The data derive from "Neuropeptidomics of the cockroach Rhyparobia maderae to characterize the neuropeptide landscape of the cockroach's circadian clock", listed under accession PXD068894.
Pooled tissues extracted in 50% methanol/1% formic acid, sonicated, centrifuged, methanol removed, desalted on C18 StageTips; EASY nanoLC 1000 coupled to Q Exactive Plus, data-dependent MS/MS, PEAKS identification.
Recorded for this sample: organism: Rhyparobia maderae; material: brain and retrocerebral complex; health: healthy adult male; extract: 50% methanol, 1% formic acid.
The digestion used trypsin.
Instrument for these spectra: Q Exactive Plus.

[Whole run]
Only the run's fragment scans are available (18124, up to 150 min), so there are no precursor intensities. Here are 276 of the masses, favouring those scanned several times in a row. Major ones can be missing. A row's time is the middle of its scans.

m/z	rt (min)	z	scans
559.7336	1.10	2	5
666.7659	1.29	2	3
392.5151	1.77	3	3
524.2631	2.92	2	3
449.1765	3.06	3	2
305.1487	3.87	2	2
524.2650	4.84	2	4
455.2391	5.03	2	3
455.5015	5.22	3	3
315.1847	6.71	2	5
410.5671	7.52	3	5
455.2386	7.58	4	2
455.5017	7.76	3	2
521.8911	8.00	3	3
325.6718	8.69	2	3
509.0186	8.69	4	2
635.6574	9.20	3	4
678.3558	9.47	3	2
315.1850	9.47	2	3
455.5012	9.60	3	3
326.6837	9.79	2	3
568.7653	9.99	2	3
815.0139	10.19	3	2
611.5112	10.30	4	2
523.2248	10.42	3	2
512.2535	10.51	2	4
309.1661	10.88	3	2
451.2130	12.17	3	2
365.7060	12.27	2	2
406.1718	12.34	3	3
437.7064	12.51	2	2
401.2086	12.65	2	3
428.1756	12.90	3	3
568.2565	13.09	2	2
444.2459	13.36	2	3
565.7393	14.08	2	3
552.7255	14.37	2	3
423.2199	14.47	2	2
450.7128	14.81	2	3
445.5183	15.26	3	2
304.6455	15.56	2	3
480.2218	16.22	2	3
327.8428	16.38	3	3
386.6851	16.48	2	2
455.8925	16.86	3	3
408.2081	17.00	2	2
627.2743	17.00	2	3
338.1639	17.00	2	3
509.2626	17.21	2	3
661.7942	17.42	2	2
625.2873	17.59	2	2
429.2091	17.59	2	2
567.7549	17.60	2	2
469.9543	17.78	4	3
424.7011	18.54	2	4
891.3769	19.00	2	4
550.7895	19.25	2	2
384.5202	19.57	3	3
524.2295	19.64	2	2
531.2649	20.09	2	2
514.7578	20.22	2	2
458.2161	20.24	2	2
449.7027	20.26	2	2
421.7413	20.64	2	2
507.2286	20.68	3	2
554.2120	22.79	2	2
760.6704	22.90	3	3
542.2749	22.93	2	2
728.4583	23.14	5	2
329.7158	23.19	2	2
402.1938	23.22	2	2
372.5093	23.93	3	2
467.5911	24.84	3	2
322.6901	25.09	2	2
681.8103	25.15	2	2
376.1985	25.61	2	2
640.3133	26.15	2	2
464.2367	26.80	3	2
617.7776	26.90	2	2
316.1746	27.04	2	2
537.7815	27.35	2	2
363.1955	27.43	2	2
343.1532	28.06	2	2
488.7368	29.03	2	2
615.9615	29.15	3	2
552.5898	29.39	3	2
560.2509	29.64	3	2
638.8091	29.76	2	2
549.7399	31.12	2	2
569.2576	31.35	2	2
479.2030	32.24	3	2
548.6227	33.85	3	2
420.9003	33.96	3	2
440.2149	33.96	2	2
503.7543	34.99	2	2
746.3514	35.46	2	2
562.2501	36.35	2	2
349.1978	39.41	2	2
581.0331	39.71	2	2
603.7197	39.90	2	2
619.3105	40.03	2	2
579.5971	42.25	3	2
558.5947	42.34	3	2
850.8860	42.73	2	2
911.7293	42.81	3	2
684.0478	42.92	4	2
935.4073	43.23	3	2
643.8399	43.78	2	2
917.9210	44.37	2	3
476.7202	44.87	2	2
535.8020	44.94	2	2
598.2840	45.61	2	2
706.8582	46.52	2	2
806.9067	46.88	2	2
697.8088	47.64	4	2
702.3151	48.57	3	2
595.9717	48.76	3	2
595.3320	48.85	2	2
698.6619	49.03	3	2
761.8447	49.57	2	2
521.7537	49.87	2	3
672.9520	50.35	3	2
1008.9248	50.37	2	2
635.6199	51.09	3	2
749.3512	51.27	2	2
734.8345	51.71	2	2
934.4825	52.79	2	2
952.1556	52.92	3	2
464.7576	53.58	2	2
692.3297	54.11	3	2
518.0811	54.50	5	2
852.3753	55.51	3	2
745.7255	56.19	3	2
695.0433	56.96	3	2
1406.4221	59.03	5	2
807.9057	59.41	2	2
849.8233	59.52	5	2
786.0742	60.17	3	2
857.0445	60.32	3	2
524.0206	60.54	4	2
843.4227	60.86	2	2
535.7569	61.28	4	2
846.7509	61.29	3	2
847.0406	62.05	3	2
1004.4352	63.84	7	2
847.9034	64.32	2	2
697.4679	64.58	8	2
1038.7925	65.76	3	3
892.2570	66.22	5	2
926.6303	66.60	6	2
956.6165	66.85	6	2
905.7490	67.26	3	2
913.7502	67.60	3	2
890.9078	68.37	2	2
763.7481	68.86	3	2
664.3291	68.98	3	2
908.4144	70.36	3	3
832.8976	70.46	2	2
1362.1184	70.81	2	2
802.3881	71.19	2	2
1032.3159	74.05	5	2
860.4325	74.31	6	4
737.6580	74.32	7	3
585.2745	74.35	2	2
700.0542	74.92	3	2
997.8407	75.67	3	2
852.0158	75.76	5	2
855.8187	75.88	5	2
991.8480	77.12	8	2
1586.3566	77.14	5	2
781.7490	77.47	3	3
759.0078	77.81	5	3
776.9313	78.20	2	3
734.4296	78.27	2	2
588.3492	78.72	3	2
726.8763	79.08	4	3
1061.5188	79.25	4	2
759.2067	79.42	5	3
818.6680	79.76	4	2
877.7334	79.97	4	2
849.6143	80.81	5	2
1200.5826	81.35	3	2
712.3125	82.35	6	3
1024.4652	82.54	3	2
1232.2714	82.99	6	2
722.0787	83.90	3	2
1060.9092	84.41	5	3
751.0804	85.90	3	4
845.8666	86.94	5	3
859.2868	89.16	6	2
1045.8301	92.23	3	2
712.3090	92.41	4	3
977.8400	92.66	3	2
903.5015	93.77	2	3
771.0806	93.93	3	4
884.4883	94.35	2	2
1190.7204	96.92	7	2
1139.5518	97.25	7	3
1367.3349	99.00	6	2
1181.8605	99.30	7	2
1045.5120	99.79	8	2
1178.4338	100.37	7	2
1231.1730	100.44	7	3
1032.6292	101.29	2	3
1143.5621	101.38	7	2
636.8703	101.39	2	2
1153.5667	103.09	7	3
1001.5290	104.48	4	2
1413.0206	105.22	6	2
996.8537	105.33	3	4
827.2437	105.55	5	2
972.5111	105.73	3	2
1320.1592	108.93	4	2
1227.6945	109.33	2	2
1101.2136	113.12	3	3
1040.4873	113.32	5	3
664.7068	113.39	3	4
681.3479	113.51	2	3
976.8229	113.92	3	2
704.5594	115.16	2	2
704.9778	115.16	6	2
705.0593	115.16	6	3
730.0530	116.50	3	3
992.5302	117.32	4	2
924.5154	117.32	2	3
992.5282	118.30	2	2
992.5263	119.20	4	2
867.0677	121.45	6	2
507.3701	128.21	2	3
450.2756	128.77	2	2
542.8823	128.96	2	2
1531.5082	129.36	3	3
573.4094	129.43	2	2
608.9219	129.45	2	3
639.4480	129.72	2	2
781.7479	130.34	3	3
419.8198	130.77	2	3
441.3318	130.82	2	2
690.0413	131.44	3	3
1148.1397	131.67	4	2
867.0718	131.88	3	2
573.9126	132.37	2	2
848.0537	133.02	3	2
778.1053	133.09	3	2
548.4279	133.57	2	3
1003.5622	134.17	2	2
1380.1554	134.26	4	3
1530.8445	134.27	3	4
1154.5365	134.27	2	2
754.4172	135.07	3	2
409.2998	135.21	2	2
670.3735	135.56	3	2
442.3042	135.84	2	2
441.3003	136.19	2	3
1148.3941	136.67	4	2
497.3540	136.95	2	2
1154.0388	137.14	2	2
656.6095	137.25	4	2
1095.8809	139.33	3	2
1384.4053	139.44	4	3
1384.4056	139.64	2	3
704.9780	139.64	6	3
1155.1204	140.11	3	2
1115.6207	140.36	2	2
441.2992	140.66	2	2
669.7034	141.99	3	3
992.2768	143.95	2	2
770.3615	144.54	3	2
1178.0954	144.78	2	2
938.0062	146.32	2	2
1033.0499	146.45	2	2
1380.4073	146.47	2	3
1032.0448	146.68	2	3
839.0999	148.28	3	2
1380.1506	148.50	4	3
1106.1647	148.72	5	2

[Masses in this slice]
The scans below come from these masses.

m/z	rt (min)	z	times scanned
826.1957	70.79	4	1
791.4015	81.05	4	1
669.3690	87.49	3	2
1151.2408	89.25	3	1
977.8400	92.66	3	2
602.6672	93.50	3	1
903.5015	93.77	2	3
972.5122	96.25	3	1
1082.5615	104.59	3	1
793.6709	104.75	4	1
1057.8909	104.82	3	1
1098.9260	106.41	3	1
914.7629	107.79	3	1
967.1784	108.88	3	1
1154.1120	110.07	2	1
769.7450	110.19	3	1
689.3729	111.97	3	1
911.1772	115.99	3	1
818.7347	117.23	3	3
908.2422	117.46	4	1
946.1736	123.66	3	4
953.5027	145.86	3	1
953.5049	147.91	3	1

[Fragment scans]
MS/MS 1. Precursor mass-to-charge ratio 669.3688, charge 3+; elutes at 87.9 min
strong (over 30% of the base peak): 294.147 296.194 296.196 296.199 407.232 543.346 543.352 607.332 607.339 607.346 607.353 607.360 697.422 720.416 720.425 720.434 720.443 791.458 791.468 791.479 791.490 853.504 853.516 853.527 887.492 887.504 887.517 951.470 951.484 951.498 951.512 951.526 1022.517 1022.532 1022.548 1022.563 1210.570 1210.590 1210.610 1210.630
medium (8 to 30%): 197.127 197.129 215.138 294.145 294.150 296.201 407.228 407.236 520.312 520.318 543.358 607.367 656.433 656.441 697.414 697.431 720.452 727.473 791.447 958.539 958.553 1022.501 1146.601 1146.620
Putative IDs:
  ITVVGVGAVGMAC[Carbamidomethyl]AISILM[Oxidation]K: 99%
Peaks accounted for: 294.147 [y2+] | 407.232 [y3+] | 520.318 [y4+] | 607.346 [y5+] | 720.434 [y6+] | 791.468 [y7+] | 951.498 [y8+] | 1022.532 [y9+] | 1210.590 [y11+] | 215.138 [b2+] | 697.422 [b8+] | 853.516 [b10+] | 543.346 [y5-CH4SO+] | 656.433 [y6-CH4SO+] | 727.473 [y7-CH4SO+] | 887.504 [y8-CH4SO+] | 958.539 [y9-CH4SO+] | 1146.601 [y11-CH4SO+] | 197.129 [b2-H2O+] | 296.196 [b3-H2O+]

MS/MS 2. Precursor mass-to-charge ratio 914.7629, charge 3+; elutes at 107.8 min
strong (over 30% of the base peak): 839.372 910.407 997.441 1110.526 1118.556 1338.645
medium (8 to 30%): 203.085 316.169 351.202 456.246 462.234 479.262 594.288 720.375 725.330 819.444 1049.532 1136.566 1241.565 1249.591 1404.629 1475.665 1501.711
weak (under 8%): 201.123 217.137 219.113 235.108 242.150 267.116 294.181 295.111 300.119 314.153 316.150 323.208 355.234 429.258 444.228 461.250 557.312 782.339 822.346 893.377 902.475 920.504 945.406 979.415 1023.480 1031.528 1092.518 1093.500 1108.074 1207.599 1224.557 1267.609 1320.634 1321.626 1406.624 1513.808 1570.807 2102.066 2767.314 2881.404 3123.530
Putative IDs:
  MAILQYVTESMAYMLSANMDQGFK: 99%
Peaks accounted for: 294.181 [y2+] | 351.202 [y3+] | 479.262 [y4+] | 594.288 [y5+] | 725.330 [y6+] | 839.372 [y7+] | 910.407 [y8+] | 997.441 [y9+] | 1110.526 [y10+] | 1241.565 [y11+] | 1404.629 [y12+] | 1475.665 [y13+] | 203.085 [b2+] | 316.169 [b3+] | 429.258 [b4+] | 557.312 [b5+] | 720.375 [b6+] | 819.444 [b7+] | 1049.532 [b9+] | 1136.566 [b10+] | 1267.609 [b11+] | 1338.645 [b12+] | 1501.711 [b13+] | 461.250 [y4-H2O+] | 462.234 [y4-NH3+] | 822.346 [y7-NH3+] | 893.377 [y8-NH3+] | 1092.518 [y10-H2O+] | 902.475 [b8-H2O+] | 1031.528 [b9-H2O+] | 1118.556 [b10-H2O+] | 1249.591 [b11-H2O+] | 1320.634 [b12-H2O+] | 1321.626 [b12-NH3+] | 201.123 [int(VT)] | 235.108 [int(AY)] | 242.150 [int(LQ)] | 267.116 [int(YM-CO)] | 295.111 [int(YM)] | 355.234 [int(ILQ)]

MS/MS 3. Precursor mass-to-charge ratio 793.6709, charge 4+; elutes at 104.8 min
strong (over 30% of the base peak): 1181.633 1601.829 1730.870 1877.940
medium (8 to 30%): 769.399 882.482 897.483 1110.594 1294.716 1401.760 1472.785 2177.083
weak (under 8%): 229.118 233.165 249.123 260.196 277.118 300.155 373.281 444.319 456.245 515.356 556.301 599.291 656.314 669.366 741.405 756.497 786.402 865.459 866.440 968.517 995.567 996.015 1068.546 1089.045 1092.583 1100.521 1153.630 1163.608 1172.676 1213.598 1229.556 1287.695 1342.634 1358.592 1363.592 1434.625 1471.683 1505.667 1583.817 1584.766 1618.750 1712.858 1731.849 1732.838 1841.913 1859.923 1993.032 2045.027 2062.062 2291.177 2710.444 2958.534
Putative IDs:
  NVTFHGILLDALFEEANDSWREVAALLK: 99%
Peaks accounted for: 260.196 [y2+] | 373.281 [y3+] | 444.319 [y4+] | 515.356 [y5+] | 1172.676 [y10+] | 1287.695 [y11+] | 1401.760 [y12+] | 1472.785 [y13+] | 1601.829 [y14+] | 1730.870 [y15+] | 1877.940 [y16+] | 996.015 [y17++] | 2062.062 [y18+] | 2177.083 [y19+] | 1089.045 [y19++] | 2958.534 [y26+] | 599.291 [b5+] | 656.314 [b6+] | 769.399 [b7+] | 882.482 [b8+] | 995.567 [b9+] | 1110.594 [b10+] | 1181.633 [b11+] | 1294.716 [b12+] | 1583.817 [y14-H2O+] | 1712.858 [y15-H2O+] | 1859.923 [y16-H2O+] | 2045.027 [y18-NH3+] | 865.459 [b8-NH3+] | 1092.583 [b10-H2O+] | 741.405 [a7+] | 1153.630 [a11+] | 229.118 [int(LD)] | 249.123 [int(TF)] | 277.118 [int(FE)] | 300.155 [int(LDA)]

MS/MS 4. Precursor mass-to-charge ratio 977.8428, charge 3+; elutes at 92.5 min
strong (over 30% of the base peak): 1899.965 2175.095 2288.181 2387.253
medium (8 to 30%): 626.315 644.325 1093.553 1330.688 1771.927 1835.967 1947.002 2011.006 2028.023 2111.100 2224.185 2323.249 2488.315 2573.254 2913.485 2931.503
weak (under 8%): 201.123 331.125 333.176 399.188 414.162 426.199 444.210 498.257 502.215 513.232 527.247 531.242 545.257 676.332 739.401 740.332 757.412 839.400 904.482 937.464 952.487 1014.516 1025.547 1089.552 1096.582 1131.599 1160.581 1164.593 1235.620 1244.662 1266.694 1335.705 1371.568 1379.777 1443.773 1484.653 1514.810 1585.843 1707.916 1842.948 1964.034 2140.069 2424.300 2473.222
Putative IDs:
  LSDQTVLFQGAGEAALGIAHLVVM[Oxidation]AM[Oxidation]EK: 99%
Peaks accounted for: 740.332 [y6+] | 839.400 [y7+] | 952.487 [y8+] | 1330.688 [y12+] | 1443.773 [y13+] | 1514.810 [y14+] | 1585.843 [y15+] | 1899.965 [y19+] | 2028.023 [y20+] | 1014.516 [y20++] | 2175.095 [y21+] | 2288.181 [y22+] | 2387.253 [y23+] | 2488.315 [y24+] | 1244.662 [y24++] | 201.123 [b2+] | 444.210 [b4+] | 545.257 [b5+] | 644.325 [b6+] | 757.412 [b7+] | 904.482 [b8+] | 1089.552 [b10+] | 1771.927 [b18+] | 1842.948 [b19+] | 1096.582 [b22++] | 676.332 [y6-CH4SO+] | 1025.547 [y9-CH4SO+] | 1266.694 [y12-CH4SO+] | 1379.777 [y13-CH4SO+] | 1707.916 [y17-CH4SO+] | 1835.967 [y19-CH4SO+] | 1964.034 [y20-CH4SO+] | 2011.006 [y20-NH3+] | 2111.100 [y21-CH4SO+] | 2224.185 [y22-CH4SO+] | 2323.249 [y23-CH4SO+] | 2424.300 [y24-CH4SO+] | 426.199 [b4-H2O+] | 527.247 [b5-H2O+] | 626.315 [b6-H2O+] | 739.401 [b7-H2O+] | 2931.503 [prec+] | 331.125 [int(SDQ)]

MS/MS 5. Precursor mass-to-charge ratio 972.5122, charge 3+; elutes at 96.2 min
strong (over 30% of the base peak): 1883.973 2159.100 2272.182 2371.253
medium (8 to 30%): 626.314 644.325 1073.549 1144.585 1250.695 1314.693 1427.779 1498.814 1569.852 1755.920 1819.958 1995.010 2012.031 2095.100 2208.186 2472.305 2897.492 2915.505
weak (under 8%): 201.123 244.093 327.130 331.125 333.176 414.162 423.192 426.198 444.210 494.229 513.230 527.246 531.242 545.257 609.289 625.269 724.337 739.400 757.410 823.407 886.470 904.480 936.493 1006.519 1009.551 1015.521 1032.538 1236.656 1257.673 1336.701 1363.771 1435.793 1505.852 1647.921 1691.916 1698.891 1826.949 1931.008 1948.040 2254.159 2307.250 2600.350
Against scan 4, the neutral mass is about 15.99 Da lighter. Shared peaks include that scan's b2+, b4+, b5+, b6+, b7+ and b8+. Moved by the same mass: that scan's y6+ to 724.337, y7+ to 823.407, y8+ to 936.493, y12+ to 1314.693, y13+ to 1427.779.
Putative IDs:
  LSDQTVLFQGAGEAALGIAHLVVMAM[Oxidation]EK: 99%
Peaks accounted for: 423.192 [y3+] | 494.229 [y4+] | 625.269 [y5+] | 724.337 [y6+] | 823.407 [y7+] | 936.493 [y8+] | 1073.549 [y9+] | 1144.585 [y10+] | 1257.673 [y11+] | 1314.693 [y12+] | 1427.779 [y13+] | 1498.814 [y14+] | 1569.852 [y15+] | 1698.891 [y16+] | 1755.920 [y17+] | 1826.949 [y18+] | 1883.973 [y19+] | 2012.031 [y20+] | 1006.519 [y20++] | 2159.100 [y21+] | 2272.182 [y22+] | 2371.253 [y23+] | 2472.305 [y24+] | 1236.656 [y24++] | 2600.350 [y25+] | 201.123 [b2+] | 444.210 [b4+] | 545.257 [b5+] | 644.325 [b6+] | 757.410 [b7+] | 904.480 [b8+] | 1032.538 [b9+] | 1009.551 [y9-CH4SO+] | 1250.695 [y12-CH4SO+] | 1363.771 [y13-CH4SO+] | 1505.852 [y15-CH4SO+] | 1691.916 [y17-CH4SO+] | 1948.040 [y20-CH4SO+] | 1995.010 [y20-NH3+] | 2095.100 [y21-CH4SO+] | 2208.186 [y22-CH4SO+] | 2254.159 [y22-H2O+] | 2307.250 [y23-CH4SO+] | 426.198 [b4-H2O+] | 527.246 [b5-H2O+] | 626.314 [b6-H2O+] | 739.400 [b7-H2O+] | 886.470 [b8-H2O+] | 2915.505 [prec+] | 244.093 [int(DQ)] | 331.125 [int(SDQ)]

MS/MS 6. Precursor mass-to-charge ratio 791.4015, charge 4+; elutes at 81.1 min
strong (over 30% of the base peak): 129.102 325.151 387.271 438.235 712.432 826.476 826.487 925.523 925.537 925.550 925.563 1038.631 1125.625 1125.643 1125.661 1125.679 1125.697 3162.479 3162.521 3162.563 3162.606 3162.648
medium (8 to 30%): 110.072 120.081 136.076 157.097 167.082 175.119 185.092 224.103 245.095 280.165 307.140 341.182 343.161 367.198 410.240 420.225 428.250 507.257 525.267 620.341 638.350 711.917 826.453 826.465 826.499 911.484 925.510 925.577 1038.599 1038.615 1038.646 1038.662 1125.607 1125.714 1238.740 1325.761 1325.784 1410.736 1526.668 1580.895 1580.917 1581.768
Putative IDs: none found

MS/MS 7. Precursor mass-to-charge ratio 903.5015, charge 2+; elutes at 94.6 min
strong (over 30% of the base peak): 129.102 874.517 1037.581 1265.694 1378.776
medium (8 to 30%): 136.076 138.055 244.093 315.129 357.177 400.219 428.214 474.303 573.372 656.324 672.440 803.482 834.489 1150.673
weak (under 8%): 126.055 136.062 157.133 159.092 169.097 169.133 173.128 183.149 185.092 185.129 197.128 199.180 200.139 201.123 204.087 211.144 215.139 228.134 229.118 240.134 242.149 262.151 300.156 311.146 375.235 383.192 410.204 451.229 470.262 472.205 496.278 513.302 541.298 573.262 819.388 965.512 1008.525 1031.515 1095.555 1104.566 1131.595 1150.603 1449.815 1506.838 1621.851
Putative IDs:
  LADGAIDLYAMVVVLSR: 99%
Peaks accounted for: 262.151 [y2+] | 375.235 [y3+] | 474.303 [y4+] | 573.372 [y5+] | 672.440 [y6+] | 803.482 [y7+] | 874.517 [y8+] | 1037.581 [y9+] | 1150.673 [y10+] | 1265.694 [y11+] | 1378.776 [y12+] | 1449.815 [y13+] | 1506.838 [y14+] | 1621.851 [y15+] | 185.129 [b2+] | 300.156 [b3+] | 357.177 [b4+] | 428.214 [b5+] | 541.298 [b6+] | 656.324 [b7+] | 410.204 [b5-H2O+] | 157.133 [a2+] | 400.219 [a5+] | 513.302 [a6+] | 173.128 [int(LS-CO)] | 201.123 [int(LS)] | 229.118 [int(ID)] | 242.149 [int(GAI)] | 244.093 [int(ADG)] | 315.129 [int(ADGA)] | 136.076 [Imm-Y]

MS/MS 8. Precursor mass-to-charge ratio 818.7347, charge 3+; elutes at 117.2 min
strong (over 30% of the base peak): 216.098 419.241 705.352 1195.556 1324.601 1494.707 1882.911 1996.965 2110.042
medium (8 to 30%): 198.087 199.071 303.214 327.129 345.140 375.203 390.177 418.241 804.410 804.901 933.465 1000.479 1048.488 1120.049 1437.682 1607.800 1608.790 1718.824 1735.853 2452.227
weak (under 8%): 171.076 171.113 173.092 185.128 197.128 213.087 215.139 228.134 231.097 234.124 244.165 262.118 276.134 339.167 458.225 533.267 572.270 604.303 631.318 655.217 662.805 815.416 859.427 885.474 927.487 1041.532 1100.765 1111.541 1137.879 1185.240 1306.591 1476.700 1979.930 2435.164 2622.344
Putative IDs:
  NTEINFQLGIEFDEVTADDRK: 99%
Peaks accounted for: 303.214 [y2+] | 418.241 [y3+] | 533.267 [y4+] | 604.303 [y5+] | 705.352 [y6+] | 933.465 [y8+] | 1048.488 [y9+] | 1195.556 [y10+] | 1324.601 [y11+] | 662.805 [y11++] | 1437.682 [y12+] | 1494.707 [y13+] | 1607.800 [y14+] | 1735.853 [y15+] | 1882.911 [y16+] | 1996.965 [y17+] | 2110.042 [y18+] | 1120.049 [y19++] | 216.098 [b2+] | 345.140 [b3+] | 458.225 [b4+] | 572.270 [b5+] | 1306.591 [y11-H2O+] | 1476.700 [y13-H2O+] | 1718.824 [y15-NH3+] | 859.427 [y15-H2O++] | 1979.930 [y17-NH3+] | 1111.541 [y19-NH3++] | 198.087 [b2-H2O+] | 199.071 [b2-NH3+] | 327.129 [b3-H2O+] | 1000.479 [b9-NH3+] | 171.113 [int(LG)] | 173.092 [int(TA)] | 213.087 [int(TE-H2O)] | 228.134 [int(IN)] | 231.097 [int(TE)] | 234.124 [int(NF-CO)] | 262.118 [int(NF)] | 276.134 [int(FQ)] | 375.203 [int(INF)] | 390.177 [int(NFQ)] | 1608.790 [y14+ M+1]

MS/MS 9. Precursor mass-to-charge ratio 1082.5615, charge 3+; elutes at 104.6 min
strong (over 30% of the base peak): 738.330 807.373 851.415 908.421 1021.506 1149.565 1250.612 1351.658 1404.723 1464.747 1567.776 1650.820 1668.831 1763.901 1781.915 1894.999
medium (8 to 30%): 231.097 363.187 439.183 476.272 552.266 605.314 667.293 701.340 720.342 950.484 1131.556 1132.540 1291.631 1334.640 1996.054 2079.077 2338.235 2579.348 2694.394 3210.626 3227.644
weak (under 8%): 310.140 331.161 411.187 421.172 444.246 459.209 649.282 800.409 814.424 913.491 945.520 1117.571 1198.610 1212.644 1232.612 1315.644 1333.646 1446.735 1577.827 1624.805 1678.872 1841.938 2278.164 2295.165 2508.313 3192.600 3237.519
Putative IDs:
  [Gln->pyro-Glu]-QPTELDALVFGHLYTILTTQLTSDELSEK: 99%
Peaks accounted for: 363.187 [y3+] | 476.272 [y4+] | 605.314 [y5+] | 720.342 [y6+] | 807.373 [y7+] | 908.421 [y8+] | 1021.506 [y9+] | 1149.565 [y10+] | 1250.612 [y11+] | 1351.658 [y12+] | 1464.747 [y13+] | 1577.827 [y14+] | 1678.872 [y15+] | 1841.938 [y16+] | 2508.313 [y22+] | 2579.348 [y23+] | 2694.394 [y24+] | 310.140 [b3+] | 439.183 [b4+] | 552.266 [b5+] | 667.293 [b6+] | 738.330 [b7+] | 851.415 [b8+] | 950.484 [b9+] | 1291.631 [b12+] | 1404.723 [b13+] | 1567.776 [b14+] | 1668.831 [b15+] | 1781.915 [b16+] | 1894.999 [b17+] | 1996.054 [b18+] | 2338.235 [b21+] | 1131.556 [y10-H2O+] | 1132.540 [y10-NH3+] | 1232.612 [y11-H2O+] | 1333.646 [y12-H2O+] | 1334.640 [y12-NH3+] | 1446.735 [y13-H2O+] | 2278.164 [y20-H2O+] | 421.172 [b4-H2O+] | 649.282 [b6-H2O+] | 1650.820 [b15-H2O+] | 1763.901 [b16-H2O+] | 2079.077 [b19-H2O+] | 411.187 [a4+] | 231.097 [int(TE)] | 331.161 [int(TTQ)] | 444.246 [int(LTTQ)] | 459.209 [int(TELD)]

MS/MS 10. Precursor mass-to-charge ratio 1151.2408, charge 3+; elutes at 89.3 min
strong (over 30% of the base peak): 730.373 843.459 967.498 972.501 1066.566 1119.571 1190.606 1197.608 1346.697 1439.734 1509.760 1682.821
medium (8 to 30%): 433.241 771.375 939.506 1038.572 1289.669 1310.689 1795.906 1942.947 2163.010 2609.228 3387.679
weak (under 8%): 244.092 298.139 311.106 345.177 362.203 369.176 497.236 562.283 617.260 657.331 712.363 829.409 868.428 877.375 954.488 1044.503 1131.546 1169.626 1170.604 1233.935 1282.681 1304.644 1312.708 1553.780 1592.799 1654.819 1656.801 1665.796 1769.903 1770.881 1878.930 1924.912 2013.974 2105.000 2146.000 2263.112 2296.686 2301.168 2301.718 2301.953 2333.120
Putative IDs:
  SAIRDNNPVVMLENELM[Oxidation]YGVAFELPAEAQSK: 99%
Peaks accounted for: 362.203 [y3+] | 433.241 [y4+] | 562.283 [y5+] | 730.373 [y7+] | 843.459 [y8+] | 972.501 [y9+] | 1119.571 [y10+] | 1190.606 [y11+] | 1289.669 [y12+] | 1346.697 [y13+] | 1509.760 [y14+] | 1656.801 [y15+] | 657.331 [b6+] | 771.375 [b7+] | 868.428 [b8+] | 967.498 [b9+] | 1066.566 [b10+] | 1197.608 [b11+] | 1310.689 [b12+] | 1439.734 [b13+] | 1553.780 [b14+] | 1682.821 [b15+] | 1795.906 [b16+] | 1942.947 [b17+] | 2163.010 [b19+] | 1131.546 [b20++] | 2333.120 [b21+] | 2609.228 [b23+] | 345.177 [y3-NH3+] | 712.363 [y7-H2O+] | 954.488 [y9-H2O+] | 1592.799 [y15-CH4SO+] | 1665.796 [b15-NH3+] | 1878.930 [b17-CH4SO+] | 1924.912 [b17-H2O+] | 1044.503 [b18-H2O++] | 2146.000 [b19-NH3+] | 939.506 [a9+] | 1038.572 [a10+] | 1654.819 [a15+] | 244.092 [int(EN)] | 298.139 [int(PAE)] | 311.106 [int(M[Oxidation]Y)] | 369.176 [int(PAEA)] | 497.236 [int(PAEAQ)]

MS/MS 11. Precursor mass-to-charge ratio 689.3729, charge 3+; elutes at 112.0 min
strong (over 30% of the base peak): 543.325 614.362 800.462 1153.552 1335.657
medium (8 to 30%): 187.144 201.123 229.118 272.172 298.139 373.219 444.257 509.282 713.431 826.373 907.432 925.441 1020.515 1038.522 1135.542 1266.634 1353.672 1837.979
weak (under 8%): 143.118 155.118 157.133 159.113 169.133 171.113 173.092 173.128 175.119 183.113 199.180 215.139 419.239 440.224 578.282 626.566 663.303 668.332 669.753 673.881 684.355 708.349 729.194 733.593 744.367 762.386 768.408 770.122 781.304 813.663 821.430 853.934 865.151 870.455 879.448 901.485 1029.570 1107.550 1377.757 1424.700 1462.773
Putative IDs:
  EVVYRDYIDISVAVATPR: 99%
Peaks accounted for: 175.119 [y1+] | 272.172 [y2+] | 373.219 [y3+] | 444.257 [y4+] | 543.325 [y5+] | 614.362 [y6+] | 713.431 [y7+] | 800.462 [y8+] | 1837.979 [y16+] | 229.118 [b2+] | 925.441 [b7+] | 1038.522 [b8+] | 1153.552 [b9+] | 1266.634 [b10+] | 1353.672 [b11+] | 744.367 [b6-H2O+] | 907.432 [b7-H2O+] | 1020.515 [b8-H2O+] | 1135.542 [b9-H2O+] | 1335.657 [b11-H2O+] | 668.332 [b11-H2O++] | 201.123 [a2+] | 143.118 [int(VA-CO)] | 171.113 [int(VA)] | 173.092 [int(AT)] | 419.239 [int(VYR)]

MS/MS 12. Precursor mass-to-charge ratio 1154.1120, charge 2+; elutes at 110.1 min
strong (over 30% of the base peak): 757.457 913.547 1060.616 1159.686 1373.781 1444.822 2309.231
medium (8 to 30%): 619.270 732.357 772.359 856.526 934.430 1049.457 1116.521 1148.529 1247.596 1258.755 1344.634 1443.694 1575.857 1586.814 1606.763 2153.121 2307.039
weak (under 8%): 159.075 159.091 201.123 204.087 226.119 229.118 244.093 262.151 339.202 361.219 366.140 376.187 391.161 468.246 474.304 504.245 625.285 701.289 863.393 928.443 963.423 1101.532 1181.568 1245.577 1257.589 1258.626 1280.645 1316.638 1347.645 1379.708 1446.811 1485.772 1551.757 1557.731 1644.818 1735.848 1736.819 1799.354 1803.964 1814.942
Putative IDs:
  DLFQDLMADVVFGVPSVIVSR: 99%
Peaks accounted for: 262.151 [y2+] | 361.219 [y3+] | 474.304 [y4+] | 757.457 [y7+] | 856.526 [y8+] | 913.547 [y9+] | 1060.616 [y10+] | 1159.686 [y11+] | 1258.755 [y12+] | 1373.781 [y13+] | 1444.822 [y14+] | 1575.857 [y15+] | 1803.964 [y17+] | 229.118 [b2+] | 376.187 [b3+] | 504.245 [b4+] | 619.270 [b5+] | 732.357 [b6+] | 863.393 [b7+] | 934.430 [b8+] | 1049.457 [b9+] | 1148.529 [b10+] | 1247.596 [b11+] | 201.123 [a2+] | 244.093 [int(QD)] | 391.161 [int(FQD)]

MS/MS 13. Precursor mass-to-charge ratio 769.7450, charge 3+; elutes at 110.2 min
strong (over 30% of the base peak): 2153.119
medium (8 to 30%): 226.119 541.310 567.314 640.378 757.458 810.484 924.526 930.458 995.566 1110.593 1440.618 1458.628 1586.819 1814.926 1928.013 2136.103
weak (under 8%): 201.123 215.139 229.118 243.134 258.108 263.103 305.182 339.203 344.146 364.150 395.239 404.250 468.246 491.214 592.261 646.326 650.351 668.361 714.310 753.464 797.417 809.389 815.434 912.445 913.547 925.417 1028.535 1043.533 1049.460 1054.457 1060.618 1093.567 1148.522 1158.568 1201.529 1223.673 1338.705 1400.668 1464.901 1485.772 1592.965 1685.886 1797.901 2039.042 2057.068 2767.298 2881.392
The same neutral mass as scan 12, at another charge and at about the same time. Recurring here: scan 12's b2+, b9+, b10+, y7+, y9+ and y10+.
Putative IDs:
  DLFQDLMADVVFGVPSVIVSR: 90%
Peaks accounted for: 757.458 [y7+] | 913.547 [y9+] | 1060.618 [y10+] | 229.118 [b2+] | 1049.460 [b9+] | 1148.522 [b10+] | 201.123 [a2+]

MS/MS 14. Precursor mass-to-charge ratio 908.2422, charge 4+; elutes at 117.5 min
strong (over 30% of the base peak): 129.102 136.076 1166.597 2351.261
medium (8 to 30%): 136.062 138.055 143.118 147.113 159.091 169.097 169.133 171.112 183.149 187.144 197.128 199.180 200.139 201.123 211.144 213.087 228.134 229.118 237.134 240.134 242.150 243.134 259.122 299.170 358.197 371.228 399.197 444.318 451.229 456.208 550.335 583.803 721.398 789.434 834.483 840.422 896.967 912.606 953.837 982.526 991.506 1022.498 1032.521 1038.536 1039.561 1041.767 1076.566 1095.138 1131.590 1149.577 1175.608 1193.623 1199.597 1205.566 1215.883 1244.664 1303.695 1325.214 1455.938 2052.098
Putative IDs:
  HVTVIGGGLM[Oxidation]GAGIAQ[Deamidated]VAAATGHTVVLVDQTEDILAK: 50%
  HVTVIGGGLM[Oxidation]GAGIAQVAAATGHTVVLVDQTEDILAK via the M+1 peak: 30%
Peaks accounted for (top candidate): 147.113 [y1+] | 444.318 [y4+] | 789.434 [y7+] | 1032.521 [y9+] | 1131.590 [y10+] | 1244.664 [y11+] | 2052.098 [y20+] | 2351.261 [y23+] | 1325.214 [y27++] | 237.134 [b2+] | 550.335 [b5+] | 721.398 [b8+] | 834.483 [b9+] | 1038.536 [b11+] | 1166.597 [b13+] | 583.803 [b13++] | 1193.623 [b26++] | 129.102 [y1-H2O+] | 200.139 [y2-H2O+] | 201.123 [y2-NH3+] | 982.526 [y19-NH3++] | 228.134 [int(IGG)] | 242.150 [int(AGI)] | 299.170 [int(GAGI)] | 371.228 [int(TVIG)]

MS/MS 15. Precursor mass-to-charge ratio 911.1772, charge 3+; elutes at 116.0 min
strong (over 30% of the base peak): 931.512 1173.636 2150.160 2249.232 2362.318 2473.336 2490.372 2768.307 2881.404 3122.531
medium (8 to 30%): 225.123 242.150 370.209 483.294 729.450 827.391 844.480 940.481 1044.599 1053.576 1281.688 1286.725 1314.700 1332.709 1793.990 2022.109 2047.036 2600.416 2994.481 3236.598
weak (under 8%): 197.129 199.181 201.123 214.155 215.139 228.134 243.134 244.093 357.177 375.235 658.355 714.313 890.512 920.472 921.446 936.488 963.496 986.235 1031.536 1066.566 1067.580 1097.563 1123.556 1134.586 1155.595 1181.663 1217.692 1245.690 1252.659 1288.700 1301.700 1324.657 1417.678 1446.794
Putative IDs:
  IQQLVQDIASLTLLEISDLNELLK plus a sodium ion in place of a proton (+21.982 Da), site not determined: 90%
Peaks accounted for: 729.450 [y6+] | 844.480 [y7+] | 931.512 [y8+] | 1044.599 [y9+] | 1173.636 [y10+] | 1286.725 [y11+] | 2022.109 [y18+] | 2150.160 [y19+] | 2249.232 [y20+] | 2362.318 [y21+] | 1181.663 [y21++] | 2490.372 [y22+] | 1245.690 [y22++] | 242.150 [b2+] | 370.209 [b3+] | 483.294 [b4+] | 1332.709 [b12+] | 2473.336 [y22-NH3+] | 2600.416 [y23-H2O+] | 225.123 [b2-NH3+] | 1314.700 [b12-H2O+] | 214.155 [a2+] | 197.129 [int(LT-H2O)] | 201.123 [int(SL)] | 215.139 [int(LT)] | 228.134 [int(VQ)] | 243.134 [int(LE)] | 244.093 [int(NE)] | 357.177 [int(LNE)]

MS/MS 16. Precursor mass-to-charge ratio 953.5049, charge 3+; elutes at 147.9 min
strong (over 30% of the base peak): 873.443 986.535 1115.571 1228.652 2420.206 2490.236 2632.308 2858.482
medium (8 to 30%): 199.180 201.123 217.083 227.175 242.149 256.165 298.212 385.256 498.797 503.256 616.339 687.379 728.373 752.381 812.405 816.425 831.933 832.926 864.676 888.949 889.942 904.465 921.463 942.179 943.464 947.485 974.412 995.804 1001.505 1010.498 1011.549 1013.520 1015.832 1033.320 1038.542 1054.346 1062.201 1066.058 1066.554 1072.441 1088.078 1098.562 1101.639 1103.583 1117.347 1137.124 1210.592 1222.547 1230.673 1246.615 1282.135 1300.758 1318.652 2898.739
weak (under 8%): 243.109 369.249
Putative IDs: none found

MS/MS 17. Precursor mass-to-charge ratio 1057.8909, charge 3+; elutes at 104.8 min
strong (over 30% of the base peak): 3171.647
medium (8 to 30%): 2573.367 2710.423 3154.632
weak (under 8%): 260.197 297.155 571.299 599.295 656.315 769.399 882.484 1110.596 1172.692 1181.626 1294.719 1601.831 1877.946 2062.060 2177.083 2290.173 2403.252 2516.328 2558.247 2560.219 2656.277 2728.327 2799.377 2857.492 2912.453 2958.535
Same neutral mass as scan 3, in a different charge state and at about the same time. Recurring here: scan 3's b11+, b12+, y2+, y14+, y16+, y18+, y19+ and y26+.
Putative IDs:
  NVTFHGILLDALFEEANDSWREVAALLK: 99%
Peaks accounted for: 260.197 [y2+] | 1601.831 [y14+] | 1877.946 [y16+] | 2062.060 [y18+] | 2177.083 [y19+] | 2290.173 [y20+] | 2403.252 [y21+] | 2516.328 [y22+] | 2573.367 [y23+] | 2710.423 [y24+] | 2857.492 [y25+] | 2958.535 [y26+] | 599.295 [b5+] | 656.315 [b6+] | 769.399 [b7+] | 882.484 [b8+] | 1110.596 [b10+] | 1181.626 [b11+] | 1294.719 [b12+] | 2558.247 [b22+] | 2728.327 [b24+] | 2799.377 [b25+] | 2912.453 [b26+] | 297.155 [b3-H2O+] | 571.299 [a5+] | 3171.647 [prec+]

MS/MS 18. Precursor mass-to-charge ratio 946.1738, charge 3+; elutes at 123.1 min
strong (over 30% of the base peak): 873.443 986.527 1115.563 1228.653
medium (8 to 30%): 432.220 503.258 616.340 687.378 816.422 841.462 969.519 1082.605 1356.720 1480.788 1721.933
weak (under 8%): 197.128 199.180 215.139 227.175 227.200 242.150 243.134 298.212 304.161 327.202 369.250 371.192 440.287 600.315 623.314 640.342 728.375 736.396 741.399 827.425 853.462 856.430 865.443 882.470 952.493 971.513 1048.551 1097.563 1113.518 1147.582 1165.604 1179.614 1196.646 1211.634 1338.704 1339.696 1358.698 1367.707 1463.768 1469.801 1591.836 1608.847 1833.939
Putative IDs:
  LLAAAC[Carbamidomethyl]QLQLNGNLQLELGEALAQER: 99%
Peaks accounted for: 304.161 [y2+] | 432.220 [y3+] | 503.258 [y4+] | 616.340 [y5+] | 687.378 [y6+] | 816.422 [y7+] | 873.443 [y8+] | 986.527 [y9+] | 1115.563 [y10+] | 1228.653 [y11+] | 1356.720 [y12+] | 1469.801 [y13+] | 227.175 [b2+] | 298.212 [b3+] | 369.250 [b4+] | 440.287 [b5+] | 600.315 [b6+] | 728.375 [b7+] | 841.462 [b8+] | 969.519 [b9+] | 1082.605 [b10+] | 1196.646 [b11+] | 1367.707 [b13+] | 1480.788 [b14+] | 1608.847 [b15+] | 1721.933 [b16+] | 1097.563 [y10-H2O+] | 1211.634 [y11-NH3+] | 1338.704 [y12-H2O+] | 1339.696 [y12-NH3+] | 952.493 [b9-NH3+] | 1179.614 [b11-NH3+] | 1463.768 [b14-NH3+] | 1591.836 [b15-NH3+] | 1833.939 [b17-NH3+] | 199.180 [a2+] | 215.139 [int(LE-CO)] | 242.150 [int(QL)] | 243.134 [int(LE)] | 327.202 [int(LAAA)] | 371.192 [int(QLE)]

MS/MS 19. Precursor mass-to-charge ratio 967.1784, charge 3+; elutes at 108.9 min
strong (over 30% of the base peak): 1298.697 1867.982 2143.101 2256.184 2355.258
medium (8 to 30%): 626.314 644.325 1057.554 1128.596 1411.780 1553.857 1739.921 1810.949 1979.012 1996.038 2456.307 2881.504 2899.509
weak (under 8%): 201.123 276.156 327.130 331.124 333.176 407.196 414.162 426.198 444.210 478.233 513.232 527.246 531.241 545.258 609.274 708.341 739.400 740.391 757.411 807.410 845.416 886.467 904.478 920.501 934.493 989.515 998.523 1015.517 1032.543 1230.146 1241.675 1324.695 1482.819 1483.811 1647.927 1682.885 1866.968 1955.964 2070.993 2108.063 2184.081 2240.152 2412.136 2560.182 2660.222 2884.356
Against scan 5, the neutral mass is about 16.00 Da lighter. The peaks in common include scan 5's b2+, b4+, b5+, b6+, b7+, b8+ and b9+. Shifted by that mass: that scan's y3+ to 407.196, y4+ to 478.233, y5+ to 609.274, y6+ to 708.341, y7+ to 807.410.
Putative IDs:
  LSDQTVLFQGAGEAALGIAHLVVMAMEK: 99%
Peaks accounted for: 276.156 [y2+] | 407.196 [y3+] | 478.233 [y4+] | 609.274 [y5+] | 708.341 [y6+] | 807.410 [y7+] | 920.501 [y8+] | 1057.554 [y9+] | 1128.596 [y10+] | 1241.675 [y11+] | 1298.697 [y12+] | 1411.780 [y13+] | 1482.819 [y14+] | 1553.857 [y15+] | 1682.885 [y16+] | 1739.921 [y17+] | 1810.949 [y18+] | 1867.982 [y19+] | 934.493 [y19++] | 1996.038 [y20+] | 998.523 [y20++] | 2143.101 [y21+] | 2256.184 [y22+] | 2355.258 [y23+] | 2456.307 [y24+] | 201.123 [b2+] | 444.210 [b4+] | 545.258 [b5+] | 644.325 [b6+] | 757.411 [b7+] | 904.478 [b8+] | 1032.543 [b9+] | 1979.012 [y20-NH3+] | 989.515 [y20-H2O++] | 426.198 [b4-H2O+] | 527.246 [b5-H2O+] | 626.314 [b6-H2O+] | 739.400 [b7-H2O+] | 886.467 [b8-H2O+] | 1015.517 [b9-NH3+] | 2899.509 [prec+] | 331.124 [int(SDQ)] | 1483.811 [y14+ M+1]
Another precursor seems to contribute: AGLTM[Oxidation]NDIDAFEFHEAFSGQILANFK (3+, m/z 968.13): 1324.695 [y12+] | 1955.964 [y17+] | 2070.993 [y18+] | 2184.081 [y19+] | 2560.182 [y22+]

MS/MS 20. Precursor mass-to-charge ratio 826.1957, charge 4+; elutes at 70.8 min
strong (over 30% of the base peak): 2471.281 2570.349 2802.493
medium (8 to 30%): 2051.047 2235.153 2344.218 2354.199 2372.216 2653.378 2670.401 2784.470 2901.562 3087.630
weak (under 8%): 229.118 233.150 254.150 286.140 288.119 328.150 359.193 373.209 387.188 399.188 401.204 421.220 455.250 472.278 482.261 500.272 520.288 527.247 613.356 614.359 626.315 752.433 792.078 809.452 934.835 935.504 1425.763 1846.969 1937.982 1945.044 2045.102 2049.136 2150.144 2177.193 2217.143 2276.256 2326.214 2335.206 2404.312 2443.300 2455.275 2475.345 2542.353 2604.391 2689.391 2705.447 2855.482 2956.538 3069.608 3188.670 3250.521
Putative IDs:
  GETVLIHSGSGGVGQAAISIALSLGC[Carbamidomethyl]RVFTTVGS: 60%
Peaks accounted for: 2689.391 [y28+] | 2802.493 [y29+] | 934.835 [y29+++] | 288.119 [b3+] | 387.188 [b4+] | 500.272 [b5+] | 613.356 [b6+] | 626.315 [b14++] | 2276.256 [b25+] | 2784.470 [y29-H2O+] | 482.261 [b5-H2O+] | 359.193 [a4+] | 472.278 [a5+]

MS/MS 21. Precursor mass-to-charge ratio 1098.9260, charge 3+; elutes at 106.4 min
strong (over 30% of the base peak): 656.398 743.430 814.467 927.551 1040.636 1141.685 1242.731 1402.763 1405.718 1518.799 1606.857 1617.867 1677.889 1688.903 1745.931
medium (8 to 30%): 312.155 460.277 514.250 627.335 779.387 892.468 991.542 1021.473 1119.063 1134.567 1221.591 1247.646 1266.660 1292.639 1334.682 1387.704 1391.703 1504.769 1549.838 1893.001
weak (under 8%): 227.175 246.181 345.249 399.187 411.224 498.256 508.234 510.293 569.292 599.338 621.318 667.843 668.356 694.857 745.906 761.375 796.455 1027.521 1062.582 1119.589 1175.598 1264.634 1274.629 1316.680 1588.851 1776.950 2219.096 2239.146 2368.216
Putative IDs:
  ILADDVPC[Carbamidomethyl]HLLSALVAGFC[Carbamidomethyl]TTLLASPVDVVK: 99%
Peaks accounted for: 246.181 [y2+] | 345.249 [y3+] | 460.277 [y4+] | 656.398 [y6+] | 743.430 [y7+] | 814.467 [y8+] | 927.551 [y9+] | 1040.636 [y10+] | 1141.685 [y11+] | 1242.731 [y12+] | 1402.763 [y13+] | 1549.838 [y14+] | 1606.857 [y15+] | 1677.889 [y16+] | 1776.950 [y17+] | 227.175 [b2+] | 627.335 [b6+] | 1021.473 [b9+] | 1134.567 [b10+] | 1247.646 [b11+] | 1334.682 [b12+] | 667.843 [b12++] | 1405.718 [b13+] | 1518.799 [b14+] | 1617.867 [b15+] | 1688.903 [b16+] | 1745.931 [b17+] | 1893.001 [b18+] | 2368.216 [b22+] | 796.455 [y8-H2O+] | 1588.851 [y15-H2O+] | 1387.704 [b13-H2O+] | 1119.063 [b21-H2O++] | 1175.598 [b22-H2O++] | 599.338 [a6+] | 312.155 [int(DVP)] | 399.187 [int(SPVD)] | 411.224 [int(PVDV)] | 508.234 [int(PC[Carbamidomethyl]HL)] | 510.293 [int(PVDVV)] | 621.318 [int(PC[Carbamidomethyl]HLL)]

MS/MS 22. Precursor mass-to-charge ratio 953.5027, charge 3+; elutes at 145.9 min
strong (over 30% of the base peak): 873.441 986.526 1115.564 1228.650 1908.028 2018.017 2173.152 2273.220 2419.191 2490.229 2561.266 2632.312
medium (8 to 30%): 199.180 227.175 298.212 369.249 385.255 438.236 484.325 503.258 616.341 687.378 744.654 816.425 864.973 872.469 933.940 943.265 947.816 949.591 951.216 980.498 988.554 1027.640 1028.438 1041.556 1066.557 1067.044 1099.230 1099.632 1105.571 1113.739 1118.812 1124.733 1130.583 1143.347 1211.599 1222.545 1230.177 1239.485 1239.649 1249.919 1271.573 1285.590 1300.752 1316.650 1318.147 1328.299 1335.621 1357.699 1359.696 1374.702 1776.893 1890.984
Putative IDs: none found

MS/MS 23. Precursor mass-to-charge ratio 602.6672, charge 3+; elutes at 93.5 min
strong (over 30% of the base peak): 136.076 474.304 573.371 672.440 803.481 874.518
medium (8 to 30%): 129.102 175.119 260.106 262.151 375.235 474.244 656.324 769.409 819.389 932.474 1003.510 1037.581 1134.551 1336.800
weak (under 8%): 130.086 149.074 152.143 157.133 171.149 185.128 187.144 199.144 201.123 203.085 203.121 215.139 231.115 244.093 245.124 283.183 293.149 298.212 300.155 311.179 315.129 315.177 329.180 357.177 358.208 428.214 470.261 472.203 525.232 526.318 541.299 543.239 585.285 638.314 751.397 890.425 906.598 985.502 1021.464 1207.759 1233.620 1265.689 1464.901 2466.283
Same neutral mass as scan 7, in a different charge state. The peaks in common include that scan's y3+, y4+, y5+, y6+, y7+, y8+, y9+ and y11+.
Putative IDs:
  LADGAIDLYAMVVVLSR: 99%
Peaks accounted for: 175.119 [y1+] | 262.151 [y2+] | 375.235 [y3+] | 474.304 [y4+] | 573.371 [y5+] | 672.440 [y6+] | 803.481 [y7+] | 874.518 [y8+] | 1037.581 [y9+] | 1265.689 [y11+] | 185.128 [b2+] | 300.155 [b3+] | 357.177 [b4+] | 428.214 [b5+] | 541.299 [b6+] | 656.324 [b7+] | 769.409 [b8+] | 932.474 [b9+] | 1003.510 [b10+] | 1134.551 [b11+] | 1233.620 [b12+] | 245.124 [y2-NH3+] | 358.208 [y3-NH3+] | 638.314 [b7-H2O+] | 751.397 [b8-H2O+] | 985.502 [b10-H2O+] | 157.133 [a2+] | 329.180 [a4+] | 171.149 [int(VV-CO)] | 199.144 [int(VV)] | 201.123 [int(LS)] | 203.085 [int(AM)] | 203.121 [int(MV-CO)] | 231.115 [int(MV)] | 244.093 [int(ADG)] | 298.212 [int(VVV)] | 315.129 [int(ADGA)] | 136.076 [Imm-Y]

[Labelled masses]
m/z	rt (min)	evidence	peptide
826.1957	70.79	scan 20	GETVLIHSGSGGVGQAAISIALSLGC[Carbamidomethyl]RVFTTVGS (uncertain)
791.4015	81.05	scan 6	unknown
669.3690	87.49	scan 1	ITVVGVGAVGMAC[Carbamidomethyl]AISILM[Oxidation]K
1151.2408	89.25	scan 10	SAIRDNNPVVMLENELM[Oxidation]YGVAFELPAEAQSK
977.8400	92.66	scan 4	LSDQTVLFQGAGEAALGIAHLVVM[Oxidation]AM[Oxidation]EK
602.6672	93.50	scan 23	LADGAIDLYAMVVVLSR
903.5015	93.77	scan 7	LADGAIDLYAMVVVLSR
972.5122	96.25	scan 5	LSDQTVLFQGAGEAALGIAHLVVMAM[Oxidation]EK
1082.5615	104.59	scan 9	[Gln->pyro-Glu]-QPTELDALVFGHLYTILTTQLTSDELSEK
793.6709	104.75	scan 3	NVTFHGILLDALFEEANDSWREVAALLK
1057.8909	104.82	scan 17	NVTFHGILLDALFEEANDSWREVAALLK
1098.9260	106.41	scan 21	ILADDVPC[Carbamidomethyl]HLLSALVAGFC[Carbamidomethyl]TTLLASPVDVVK
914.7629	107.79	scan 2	MAILQYVTESMAYMLSANMDQGFK
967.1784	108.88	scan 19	LSDQTVLFQGAGEAALGIAHLVVMAMEK
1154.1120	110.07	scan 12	DLFQDLMADVVFGVPSVIVSR
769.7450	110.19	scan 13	DLFQDLMADVVFGVPSVIVSR
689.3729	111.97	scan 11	EVVYRDYIDISVAVATPR
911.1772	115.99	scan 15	IQQLVQDIASLTLLEISDLNELLK, carrying a sodium ion in place of a proton (+21.982 Da) at an undetermined site
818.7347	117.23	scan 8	NTEINFQLGIEFDEVTADDRK
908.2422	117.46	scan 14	HVTVIGGGLM[Oxidation]GAGIAQ[Deamidated]VAAATGHTVVLVDQTEDILAK (only a guess)
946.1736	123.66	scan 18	LLAAAC[Carbamidomethyl]QLQLNGNLQLELGEALAQER
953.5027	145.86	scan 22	unknown
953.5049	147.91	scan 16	unknown